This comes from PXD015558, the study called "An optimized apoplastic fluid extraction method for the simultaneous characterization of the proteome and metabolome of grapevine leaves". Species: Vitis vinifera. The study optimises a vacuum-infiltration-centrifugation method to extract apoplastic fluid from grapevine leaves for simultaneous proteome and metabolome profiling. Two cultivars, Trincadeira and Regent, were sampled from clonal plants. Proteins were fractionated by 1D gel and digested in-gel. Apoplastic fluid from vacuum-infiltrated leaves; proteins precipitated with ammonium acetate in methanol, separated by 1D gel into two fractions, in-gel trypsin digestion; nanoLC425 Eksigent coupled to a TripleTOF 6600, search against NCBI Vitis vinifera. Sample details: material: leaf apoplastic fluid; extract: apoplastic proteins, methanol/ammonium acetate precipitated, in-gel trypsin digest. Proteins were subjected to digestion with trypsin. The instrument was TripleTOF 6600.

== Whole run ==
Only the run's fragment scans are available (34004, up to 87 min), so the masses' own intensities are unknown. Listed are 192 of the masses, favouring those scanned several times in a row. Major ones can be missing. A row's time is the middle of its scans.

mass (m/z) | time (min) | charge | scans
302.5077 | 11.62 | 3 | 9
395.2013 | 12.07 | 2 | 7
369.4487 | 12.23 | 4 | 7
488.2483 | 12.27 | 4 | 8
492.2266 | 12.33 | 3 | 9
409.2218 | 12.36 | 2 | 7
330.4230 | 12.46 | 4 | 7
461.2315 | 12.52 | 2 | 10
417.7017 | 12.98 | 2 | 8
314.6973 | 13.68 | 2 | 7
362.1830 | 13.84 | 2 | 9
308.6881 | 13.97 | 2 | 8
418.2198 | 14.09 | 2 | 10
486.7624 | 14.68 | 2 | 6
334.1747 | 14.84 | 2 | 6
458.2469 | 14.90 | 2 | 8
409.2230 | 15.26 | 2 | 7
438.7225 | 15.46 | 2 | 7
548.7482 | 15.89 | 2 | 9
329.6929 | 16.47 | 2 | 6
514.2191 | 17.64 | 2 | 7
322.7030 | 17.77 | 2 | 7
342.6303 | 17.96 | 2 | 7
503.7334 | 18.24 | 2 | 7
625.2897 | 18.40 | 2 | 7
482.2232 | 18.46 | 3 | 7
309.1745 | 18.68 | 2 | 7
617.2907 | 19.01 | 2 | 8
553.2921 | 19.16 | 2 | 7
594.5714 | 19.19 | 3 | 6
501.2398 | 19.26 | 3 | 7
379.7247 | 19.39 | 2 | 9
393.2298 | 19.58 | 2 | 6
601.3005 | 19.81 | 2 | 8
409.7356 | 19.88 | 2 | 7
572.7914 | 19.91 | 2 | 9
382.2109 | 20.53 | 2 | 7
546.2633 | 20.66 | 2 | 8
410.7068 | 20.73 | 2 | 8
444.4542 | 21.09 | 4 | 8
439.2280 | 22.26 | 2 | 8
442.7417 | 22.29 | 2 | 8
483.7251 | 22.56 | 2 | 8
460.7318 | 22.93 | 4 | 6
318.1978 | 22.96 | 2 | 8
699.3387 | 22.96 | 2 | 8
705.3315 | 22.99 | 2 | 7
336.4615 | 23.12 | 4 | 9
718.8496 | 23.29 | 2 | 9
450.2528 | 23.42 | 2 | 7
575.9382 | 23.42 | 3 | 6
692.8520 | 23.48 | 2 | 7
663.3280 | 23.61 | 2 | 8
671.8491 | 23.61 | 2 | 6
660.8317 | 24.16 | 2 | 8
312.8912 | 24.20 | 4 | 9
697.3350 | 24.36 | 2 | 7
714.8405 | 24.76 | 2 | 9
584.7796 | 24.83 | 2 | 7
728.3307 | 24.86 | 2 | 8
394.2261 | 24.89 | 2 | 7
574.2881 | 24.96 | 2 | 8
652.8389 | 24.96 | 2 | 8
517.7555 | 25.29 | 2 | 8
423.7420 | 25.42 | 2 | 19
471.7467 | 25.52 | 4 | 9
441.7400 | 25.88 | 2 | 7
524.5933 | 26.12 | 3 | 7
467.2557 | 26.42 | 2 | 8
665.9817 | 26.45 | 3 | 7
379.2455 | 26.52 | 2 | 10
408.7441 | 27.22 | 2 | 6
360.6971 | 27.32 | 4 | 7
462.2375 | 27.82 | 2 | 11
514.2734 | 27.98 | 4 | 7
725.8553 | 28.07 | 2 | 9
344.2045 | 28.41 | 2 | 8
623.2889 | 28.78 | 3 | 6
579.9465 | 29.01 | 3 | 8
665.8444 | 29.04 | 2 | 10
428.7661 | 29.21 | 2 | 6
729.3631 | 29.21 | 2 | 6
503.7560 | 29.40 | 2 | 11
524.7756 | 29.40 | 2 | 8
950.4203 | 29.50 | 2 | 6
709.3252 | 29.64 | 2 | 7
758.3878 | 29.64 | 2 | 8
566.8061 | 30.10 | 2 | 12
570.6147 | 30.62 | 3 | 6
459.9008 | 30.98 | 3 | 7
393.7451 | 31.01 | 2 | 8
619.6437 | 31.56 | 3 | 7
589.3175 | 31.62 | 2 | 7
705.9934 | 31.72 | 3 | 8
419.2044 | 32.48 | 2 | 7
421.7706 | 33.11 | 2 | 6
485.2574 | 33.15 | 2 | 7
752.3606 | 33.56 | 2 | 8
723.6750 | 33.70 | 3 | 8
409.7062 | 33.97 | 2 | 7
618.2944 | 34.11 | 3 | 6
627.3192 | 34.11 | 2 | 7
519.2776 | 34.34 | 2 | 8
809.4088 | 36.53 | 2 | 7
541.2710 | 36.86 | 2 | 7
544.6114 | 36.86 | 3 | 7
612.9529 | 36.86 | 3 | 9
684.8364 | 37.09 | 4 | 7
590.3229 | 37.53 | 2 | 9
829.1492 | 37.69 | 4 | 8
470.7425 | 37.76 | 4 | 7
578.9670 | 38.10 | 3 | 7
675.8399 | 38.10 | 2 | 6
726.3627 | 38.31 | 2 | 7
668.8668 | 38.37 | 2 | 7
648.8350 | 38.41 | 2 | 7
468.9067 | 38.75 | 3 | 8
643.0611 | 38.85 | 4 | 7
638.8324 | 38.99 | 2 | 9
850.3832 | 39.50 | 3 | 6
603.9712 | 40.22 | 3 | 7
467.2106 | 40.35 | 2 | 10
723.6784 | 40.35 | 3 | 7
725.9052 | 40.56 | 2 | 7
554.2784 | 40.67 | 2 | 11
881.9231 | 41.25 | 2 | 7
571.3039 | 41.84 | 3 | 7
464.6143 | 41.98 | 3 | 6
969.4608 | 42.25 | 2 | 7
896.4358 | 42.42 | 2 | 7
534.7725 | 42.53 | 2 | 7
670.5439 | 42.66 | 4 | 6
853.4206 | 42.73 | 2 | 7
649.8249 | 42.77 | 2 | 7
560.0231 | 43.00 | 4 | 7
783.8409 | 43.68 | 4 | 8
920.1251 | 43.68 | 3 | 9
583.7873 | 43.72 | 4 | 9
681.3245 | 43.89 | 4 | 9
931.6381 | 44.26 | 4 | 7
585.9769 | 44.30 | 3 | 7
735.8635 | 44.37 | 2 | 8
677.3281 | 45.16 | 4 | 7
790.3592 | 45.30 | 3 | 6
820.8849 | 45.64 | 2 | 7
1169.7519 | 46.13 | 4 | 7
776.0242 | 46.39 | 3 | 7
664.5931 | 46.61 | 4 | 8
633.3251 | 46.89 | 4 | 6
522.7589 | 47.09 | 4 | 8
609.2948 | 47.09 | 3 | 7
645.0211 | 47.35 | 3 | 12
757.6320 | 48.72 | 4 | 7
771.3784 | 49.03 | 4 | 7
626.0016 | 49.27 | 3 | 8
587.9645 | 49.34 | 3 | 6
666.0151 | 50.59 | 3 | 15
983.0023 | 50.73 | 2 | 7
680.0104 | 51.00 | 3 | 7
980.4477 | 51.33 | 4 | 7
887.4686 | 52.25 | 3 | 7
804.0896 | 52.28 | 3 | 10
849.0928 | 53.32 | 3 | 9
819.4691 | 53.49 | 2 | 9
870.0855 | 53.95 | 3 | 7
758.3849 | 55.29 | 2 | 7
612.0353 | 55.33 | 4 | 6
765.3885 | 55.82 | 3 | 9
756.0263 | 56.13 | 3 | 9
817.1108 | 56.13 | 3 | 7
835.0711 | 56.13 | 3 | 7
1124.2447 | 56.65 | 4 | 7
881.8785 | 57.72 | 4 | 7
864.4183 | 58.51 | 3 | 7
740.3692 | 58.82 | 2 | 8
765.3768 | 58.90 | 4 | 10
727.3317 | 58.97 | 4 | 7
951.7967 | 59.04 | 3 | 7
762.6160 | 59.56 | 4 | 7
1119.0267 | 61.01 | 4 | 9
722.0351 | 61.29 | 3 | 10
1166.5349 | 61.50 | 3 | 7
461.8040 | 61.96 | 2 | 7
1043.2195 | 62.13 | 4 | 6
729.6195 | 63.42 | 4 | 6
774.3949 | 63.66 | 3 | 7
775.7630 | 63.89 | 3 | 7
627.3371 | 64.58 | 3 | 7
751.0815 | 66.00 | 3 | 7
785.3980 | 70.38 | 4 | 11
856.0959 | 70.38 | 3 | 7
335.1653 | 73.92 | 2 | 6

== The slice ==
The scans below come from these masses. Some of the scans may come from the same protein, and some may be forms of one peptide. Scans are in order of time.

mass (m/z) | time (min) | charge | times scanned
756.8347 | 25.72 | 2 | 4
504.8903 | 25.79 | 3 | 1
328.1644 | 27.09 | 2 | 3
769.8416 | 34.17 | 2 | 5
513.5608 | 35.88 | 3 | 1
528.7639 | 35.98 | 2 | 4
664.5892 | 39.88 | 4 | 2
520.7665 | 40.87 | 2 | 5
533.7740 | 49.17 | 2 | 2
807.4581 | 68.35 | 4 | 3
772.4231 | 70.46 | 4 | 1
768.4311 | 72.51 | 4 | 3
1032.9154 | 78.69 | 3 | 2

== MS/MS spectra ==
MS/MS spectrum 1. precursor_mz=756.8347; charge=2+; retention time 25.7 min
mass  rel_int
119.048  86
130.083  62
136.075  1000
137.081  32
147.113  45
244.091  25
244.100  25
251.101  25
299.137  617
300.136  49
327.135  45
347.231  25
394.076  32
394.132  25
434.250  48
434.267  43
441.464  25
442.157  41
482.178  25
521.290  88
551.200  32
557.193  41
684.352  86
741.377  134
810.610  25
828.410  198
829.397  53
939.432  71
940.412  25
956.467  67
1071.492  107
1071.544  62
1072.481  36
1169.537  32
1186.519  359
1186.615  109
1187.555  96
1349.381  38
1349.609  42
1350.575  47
Interpreted peaks:
147.113 y1 +K
347.231 y3 +SI
434.267 y4 +S
521.290 y5 +S
684.352 y6 +Y
741.377 y7 +G
828.410 y8 +S
956.467 y9 +Q
1071.492 y10 +D
1186.519 y11 +D
1349.609 y12 +Y
327.135 b2 +YY
442.157 b3 +D
557.193 b4 +D
130.083 y1-17
939.432 y9-17
299.137 a2
244.091 int(DQ)
251.101 int(YS)
136.075 imm Y
137.081 imm Y iso1
300.136 a2 iso1
1072.481 y10 iso1
Putative peptide: YYDDQSGYSSSIK [good, 90%]

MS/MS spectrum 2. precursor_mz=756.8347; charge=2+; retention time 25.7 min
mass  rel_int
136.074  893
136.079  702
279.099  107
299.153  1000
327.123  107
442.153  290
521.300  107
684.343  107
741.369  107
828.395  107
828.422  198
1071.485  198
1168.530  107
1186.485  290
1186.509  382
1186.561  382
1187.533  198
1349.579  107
Same precursor as scan 1 and at about the same time. The peaks in common include scan 1's b3, y5, y6, y7, y8, y10 and y11.
Interpreted peaks:
521.300 y5
684.343 y6 +Y
741.369 y7 +G
828.422 y8 +S
1071.485 y10 +DQ
1186.509 y11 +D
1349.579 y12 +Y
327.123 b2 +YY
442.153 b3 +D
1168.530 y11-18
279.099 int(YD)
136.074 imm Y
Putative peptide: YYDDQSGYSSSIK [good, 90%]

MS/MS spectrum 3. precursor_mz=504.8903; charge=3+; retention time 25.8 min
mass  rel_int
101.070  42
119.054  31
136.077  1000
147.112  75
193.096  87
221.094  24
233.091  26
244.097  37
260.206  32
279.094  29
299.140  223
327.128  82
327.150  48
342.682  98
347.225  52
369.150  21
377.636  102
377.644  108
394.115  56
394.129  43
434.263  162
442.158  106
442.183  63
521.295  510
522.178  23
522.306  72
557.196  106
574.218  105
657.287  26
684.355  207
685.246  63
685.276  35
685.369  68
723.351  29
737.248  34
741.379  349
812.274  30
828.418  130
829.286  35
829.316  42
Same neutral mass as scan 1, at another charge and at about the same time. Shared peaks include scan 1's b4, y1, y3, y4, y5, y6, y7 and y8.
Interpreted peaks:
147.112 y1 +K
260.206 y2 +I
347.225 y3 +S
434.263 y4 +S
521.295 y5 +S
684.355 y6 +Y
342.682 y6^2
741.379 y7 +G
828.418 y8 +S
327.128 b2 +YY
442.158 b3 +D
557.196 b4 +D
685.246 b5 +Q
829.286 b7 +SG
723.351 y7-18
812.274 b7-17
299.140 a2
193.096 int(GY-28)
221.094 int(GY)
244.097 int(DQ)
279.094 int(YD)
394.129 int(YDD)
522.178 int(YDDQ)
101.070 imm Q
136.077 imm Y
522.306 y5 iso1
685.369 y6 iso1
Putative peptide: YYDDQSGYSSSIK [firm, 99%]

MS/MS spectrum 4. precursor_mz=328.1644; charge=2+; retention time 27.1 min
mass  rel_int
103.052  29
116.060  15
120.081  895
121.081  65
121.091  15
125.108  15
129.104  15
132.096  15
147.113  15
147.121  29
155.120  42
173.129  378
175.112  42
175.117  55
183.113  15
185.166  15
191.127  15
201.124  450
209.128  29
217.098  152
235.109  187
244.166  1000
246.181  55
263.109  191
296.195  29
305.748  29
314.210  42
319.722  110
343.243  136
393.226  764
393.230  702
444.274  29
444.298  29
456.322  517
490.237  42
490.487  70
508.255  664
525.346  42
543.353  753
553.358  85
Interpreted peaks: none made
Putative peptide: no confident match

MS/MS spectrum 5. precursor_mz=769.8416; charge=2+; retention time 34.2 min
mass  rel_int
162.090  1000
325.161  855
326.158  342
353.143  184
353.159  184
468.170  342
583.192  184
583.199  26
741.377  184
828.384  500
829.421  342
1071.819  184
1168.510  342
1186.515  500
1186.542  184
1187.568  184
Interpreted peaks:
741.377 y7
828.384 y8 +S
1186.515 y11 +DDQ
353.143 b2 +[+26.0157]-YY
468.170 b3 +D
583.199 b4 +D
1168.510 y11-18
162.090 a1
325.161 a2
Putative peptide: [+26.0157]-YYDDQSGYSSSIK [speculative, 35%]

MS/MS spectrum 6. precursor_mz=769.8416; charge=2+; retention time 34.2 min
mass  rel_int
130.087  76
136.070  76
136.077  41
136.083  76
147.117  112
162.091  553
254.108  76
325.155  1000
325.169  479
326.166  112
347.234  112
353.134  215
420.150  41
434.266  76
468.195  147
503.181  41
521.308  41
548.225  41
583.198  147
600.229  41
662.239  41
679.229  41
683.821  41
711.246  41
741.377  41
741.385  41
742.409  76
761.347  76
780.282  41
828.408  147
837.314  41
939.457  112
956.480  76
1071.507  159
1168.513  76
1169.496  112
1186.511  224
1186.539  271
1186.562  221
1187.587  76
Compared with scan 1, the neutral mass is about 26.01 Da heavier. Recurring here: scan 1's y1, y3, y4, y7, y8, y9, y10 and y11. Shifted by that mass: scan 1's b4 to 583.198.
Interpreted peaks:
147.117 y1 +K
347.234 y3 +SI
434.266 y4 +S
521.308 y5 +S
741.377 y7 +GY
828.408 y8 +S
956.480 y9 +Q
1071.507 y10 +D
1186.511 y11 +D
468.195 b3 +[+26.0157]-YYD
583.198 b4 +D
711.246 b5 +Q
130.087 y1-17
939.457 y9-17
1168.513 y11-18
1169.496 y11-17
780.282 b6-18
837.314 b7-18
162.091 a1
325.155 a2
761.347 prec-17^2
136.077 imm Y
Putative peptide: [+26.0157]-YYDDQSGYSSSIK [good, 85%]

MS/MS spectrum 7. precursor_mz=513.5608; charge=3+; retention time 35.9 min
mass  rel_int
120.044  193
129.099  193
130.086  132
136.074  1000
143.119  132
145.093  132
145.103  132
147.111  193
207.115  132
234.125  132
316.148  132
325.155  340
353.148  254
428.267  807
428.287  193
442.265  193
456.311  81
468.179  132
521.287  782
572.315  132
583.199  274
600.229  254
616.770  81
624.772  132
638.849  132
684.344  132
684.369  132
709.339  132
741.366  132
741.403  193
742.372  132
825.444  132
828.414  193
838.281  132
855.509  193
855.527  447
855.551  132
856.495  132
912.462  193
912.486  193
Same neutral mass as scan 6, in a different charge state, but 2 min later. Shared peaks include scan 6's b4, y7 and y8.
Interpreted peaks:
147.111 y1 +K
521.287 y5
684.344 y6 +Y
741.366 y7 +G
828.414 y8 +S
353.148 b2 +[+26.0157]-YY
468.179 b3 +D
583.199 b4 +D
129.099 y1-18
130.086 y1-17
838.281 b7-17
325.155 a2
136.074 imm Y
Putative peptide: [+26.0157]-YYDDQSGYSSSIK [good, 85%]

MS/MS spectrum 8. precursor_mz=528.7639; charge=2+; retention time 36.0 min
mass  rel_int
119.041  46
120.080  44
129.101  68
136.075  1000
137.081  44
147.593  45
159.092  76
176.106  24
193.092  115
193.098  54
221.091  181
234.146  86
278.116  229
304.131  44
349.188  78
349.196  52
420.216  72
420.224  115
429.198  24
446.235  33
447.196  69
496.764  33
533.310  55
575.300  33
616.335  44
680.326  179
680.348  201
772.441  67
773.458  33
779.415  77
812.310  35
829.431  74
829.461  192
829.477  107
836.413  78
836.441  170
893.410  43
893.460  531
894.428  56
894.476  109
Interpreted peaks:
234.146 y2 +SK
420.224 y3 +W
533.310 y4 +L
680.348 y5 +M[+15.9949]
779.415 y6 +V
836.441 y7 +G
893.460 y8 +G
221.091 b2 +YG
278.116 b3 +G
129.101 y1-18
772.441 y7-64
829.461 y8-64
193.098 a2
496.764 prec-64^2
304.131 int(GVM[+15.9949])
136.075 imm Y
159.092 imm W
137.081 imm Y iso1
894.476 y8 iso1
Putative peptide: YGGVM[+15.9949]LWSK [firm, 99%]

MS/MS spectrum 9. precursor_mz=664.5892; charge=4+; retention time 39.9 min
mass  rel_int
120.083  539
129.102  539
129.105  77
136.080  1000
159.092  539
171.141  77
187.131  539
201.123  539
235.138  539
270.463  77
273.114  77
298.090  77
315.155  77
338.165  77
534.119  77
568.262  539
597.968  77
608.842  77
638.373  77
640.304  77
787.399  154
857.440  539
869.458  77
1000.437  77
Interpreted peaks: none made
Putative peptide: no peptide assigned

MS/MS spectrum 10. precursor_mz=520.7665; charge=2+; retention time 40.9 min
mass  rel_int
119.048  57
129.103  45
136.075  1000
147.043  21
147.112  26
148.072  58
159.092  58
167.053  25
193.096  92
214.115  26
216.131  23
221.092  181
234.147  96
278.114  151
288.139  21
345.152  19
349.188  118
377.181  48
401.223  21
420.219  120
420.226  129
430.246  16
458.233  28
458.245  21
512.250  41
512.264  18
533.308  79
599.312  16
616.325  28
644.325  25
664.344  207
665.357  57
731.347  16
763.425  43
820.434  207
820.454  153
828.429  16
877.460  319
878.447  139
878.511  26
Against scan 8, this peptide measures about 15.99 Da lighter. Shared peaks include scan 8's b2, b3, y2, y3 and y4. Shifted by that mass: that scan's y5 to 664.344, y6 to 763.425, y7 to 820.434, y8 to 877.460.
Interpreted peaks:
147.112 y1 +K
234.147 y2 +S
420.226 y3 +W
533.308 y4 +L
664.344 y5 +M
763.425 y6 +V
820.434 y7 +G
877.460 y8 +G
221.092 b2 +YG
278.114 b3 +G
377.181 b4 +V
129.103 y1-18
216.131 y2-18
193.096 a2
349.188 a4
512.250 prec-17^2
214.115 int(GGV)
288.139 int(GVM)
401.223 int(GVML)
136.075 imm Y
159.092 imm W
665.357 y5 iso1
Putative peptide: YGGVMLWSK [firm, 99%]

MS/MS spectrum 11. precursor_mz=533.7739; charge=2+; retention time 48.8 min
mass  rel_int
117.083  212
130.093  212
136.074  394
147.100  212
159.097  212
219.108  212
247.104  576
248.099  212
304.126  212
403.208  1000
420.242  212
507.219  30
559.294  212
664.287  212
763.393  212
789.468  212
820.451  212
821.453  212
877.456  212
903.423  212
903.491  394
Compared with scan 10, this peptide measures about 26.01 Da heavier. Recurring here: scan 10's y7 and y8. Moved by the same mass: scan 10's b2 to 247.104, b3 to 304.126.
Interpreted peaks:
763.393 y6
820.451 y7 +G
877.456 y8 +G
247.104 b2 +[+26.0157]-YG
304.126 b3 +G
403.208 b4 +V
219.108 a2
136.074 imm Y
821.453 y7 iso1
Putative peptide: [+26.0157]-YGGVMLWSK [good, 85%]

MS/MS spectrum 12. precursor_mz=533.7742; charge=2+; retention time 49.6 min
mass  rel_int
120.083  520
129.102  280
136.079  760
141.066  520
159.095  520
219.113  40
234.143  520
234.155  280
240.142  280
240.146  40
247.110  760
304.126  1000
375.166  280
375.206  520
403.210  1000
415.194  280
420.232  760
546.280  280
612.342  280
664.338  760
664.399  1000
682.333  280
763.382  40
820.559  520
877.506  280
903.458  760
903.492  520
The same precursor as scan 11. The peaks in common include scan 11's b2, b3 and b4.
Interpreted peaks:
234.143 y2 +SK
420.232 y3 +W
664.338 y5 +ML
247.110 b2 +[+26.0157]-YG
304.126 b3 +G
403.210 b4 +V
129.102 y1-18
219.113 a2
375.206 a4
Putative peptide: [+26.0157]-YGGVMLWSK [fair, 80%]

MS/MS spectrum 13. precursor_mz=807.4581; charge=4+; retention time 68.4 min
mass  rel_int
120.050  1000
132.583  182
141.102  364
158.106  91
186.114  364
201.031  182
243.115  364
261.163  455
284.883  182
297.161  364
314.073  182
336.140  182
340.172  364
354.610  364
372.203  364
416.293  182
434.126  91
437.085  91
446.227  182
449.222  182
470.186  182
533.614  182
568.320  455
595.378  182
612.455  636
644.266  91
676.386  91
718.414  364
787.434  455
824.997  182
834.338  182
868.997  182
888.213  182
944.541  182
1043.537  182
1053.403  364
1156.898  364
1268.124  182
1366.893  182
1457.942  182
Interpreted peaks:
416.293 y3 +IKR
1366.893 y12
824.997 y15^2 +PAN
261.163 b2 +IF
449.222 b4 +MG
595.378 y5-17
Putative peptide: IFMGLPASSAAAGSGFIPANVLTSQILPVIKR [tentative, 60%]

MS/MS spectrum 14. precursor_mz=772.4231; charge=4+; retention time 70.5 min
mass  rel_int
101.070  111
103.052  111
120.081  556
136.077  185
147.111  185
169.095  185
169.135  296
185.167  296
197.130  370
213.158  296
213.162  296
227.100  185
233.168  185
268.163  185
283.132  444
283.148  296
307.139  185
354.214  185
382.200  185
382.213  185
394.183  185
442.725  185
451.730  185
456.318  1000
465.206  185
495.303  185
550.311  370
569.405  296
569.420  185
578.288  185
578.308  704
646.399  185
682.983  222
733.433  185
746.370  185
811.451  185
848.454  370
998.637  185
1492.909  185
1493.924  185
Interpreted peaks:
147.111 y1 +K
456.318 y4 +PVI
569.405 y5 +L
998.637 y9
1492.909 y14
465.206 b4
578.308 b5 +L
746.370 b7 +PA
233.168 a2
550.311 a5
268.163 int(GLP)
382.213 int(PANV)
101.070 imm Q
120.081 imm F
1493.924 y14 iso1
Putative peptide: IFM[+15.9949]GLPASSAAAGSGFIPANVLTSQILPVIK [good, 90%]

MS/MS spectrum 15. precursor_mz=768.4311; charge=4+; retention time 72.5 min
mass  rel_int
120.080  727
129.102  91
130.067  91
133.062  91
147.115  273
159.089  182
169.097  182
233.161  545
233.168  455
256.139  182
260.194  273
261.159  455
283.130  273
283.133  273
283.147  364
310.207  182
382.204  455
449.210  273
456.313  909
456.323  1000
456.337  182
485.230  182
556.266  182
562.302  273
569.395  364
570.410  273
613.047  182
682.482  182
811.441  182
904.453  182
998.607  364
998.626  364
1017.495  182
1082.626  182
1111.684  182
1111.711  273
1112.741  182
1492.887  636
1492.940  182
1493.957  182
Compared with scan 14, the neutral mass is about 15.97 Da lighter. Recurring here: scan 14's y1, y4, y5, y9 and y14.
Interpreted peaks:
147.115 y1 +K
260.194 y2 +I
456.313 y4 +PV
569.395 y5 +L
682.482 y6 +I
998.626 y9 +TSQ
1111.711 y10 +L
1492.887 y14
261.159 b2 +IF
449.210 b4 +MG
562.302 b5 +L
904.453 b9
129.102 y1-18
233.168 a2
169.097 int(PA)
283.133 int(PAN)
310.207 int(LPV)
382.204 int(PANV)
485.230 int(PASSAA)
120.080 imm F
Putative peptide: IFMGLPASSAAAGSGFIPANVLTSQILPVIK [good, 90%]

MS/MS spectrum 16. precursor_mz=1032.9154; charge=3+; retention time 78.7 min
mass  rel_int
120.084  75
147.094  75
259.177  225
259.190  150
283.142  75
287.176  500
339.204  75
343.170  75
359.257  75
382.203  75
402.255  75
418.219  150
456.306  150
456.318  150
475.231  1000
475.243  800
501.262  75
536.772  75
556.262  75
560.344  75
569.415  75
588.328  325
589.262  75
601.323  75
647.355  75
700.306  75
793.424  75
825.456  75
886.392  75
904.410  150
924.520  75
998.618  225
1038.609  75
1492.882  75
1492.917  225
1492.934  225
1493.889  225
Interpreted peaks:
359.257 y3 +VIK
456.318 y4 +P
569.415 y5 +L
998.618 y9
1492.917 y14
287.176 b2 +[+26.0157]-IF
418.219 b3 +M
475.243 b4 +G
588.328 b5 +L
825.456 b8-18
259.177 a2
283.142 int(PAN)
339.204 int(GLPA)
Putative peptide: [+26.0157]-IFMGLPASSAAAGSGFIPANVLTSQILPVIK [tentative, 40%]

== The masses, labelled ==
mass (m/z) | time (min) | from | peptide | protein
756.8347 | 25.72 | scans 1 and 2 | YYDDQSGYSSSIK | chitinase (F6H6H8)
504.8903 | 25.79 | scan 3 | YYDDQSGYSSSIK | chitinase (F6H6H8)
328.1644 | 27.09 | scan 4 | unlabelled | -
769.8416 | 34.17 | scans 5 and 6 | [+26.0157]-YYDDQSGYSSSIK | chitinase (F6H6H8)
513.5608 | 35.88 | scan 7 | [+26.0157]-YYDDQSGYSSSIK | chitinase (F6H6H8)
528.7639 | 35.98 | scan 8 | YGGVM[+15.9949]LWSK | chitinase (F6H6H8)
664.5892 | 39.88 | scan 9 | unlabelled | -
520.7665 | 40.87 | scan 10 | YGGVMLWSK | chitinase (F6H6H8)
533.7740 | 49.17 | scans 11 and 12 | [+26.0157]-YGGVMLWSK | chitinase (F6H6H8)
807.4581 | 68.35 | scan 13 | IFMGLPASSAAAGSGFIPANVLTSQILPVIKR (uncertain) | chitinase (F6H6H8), if the peptide is right
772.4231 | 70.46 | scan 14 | IFM[+15.9949]GLPASSAAAGSGFIPANVLTSQILPVIK | chitinase (F6H6H8)
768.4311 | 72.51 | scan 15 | IFMGLPASSAAAGSGFIPANVLTSQILPVIK | chitinase (F6H6H8)
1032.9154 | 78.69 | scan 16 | [+26.0157]-IFMGLPASSAAAGSGFIPANVLTSQILPVIK (only a guess) | chitinase (F6H6H8), if the peptide is right

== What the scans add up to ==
- Scans 1, 2, 3, 6, 7, 8, 10, 11, 14 and 15: 3 peptides of chitinase (VIT_16s0050g02220, F6H6H8). These scans cover residues 317-347 and 352-373 of its 376 residues. Scans 5, 12, 13 and 16 may belong here too.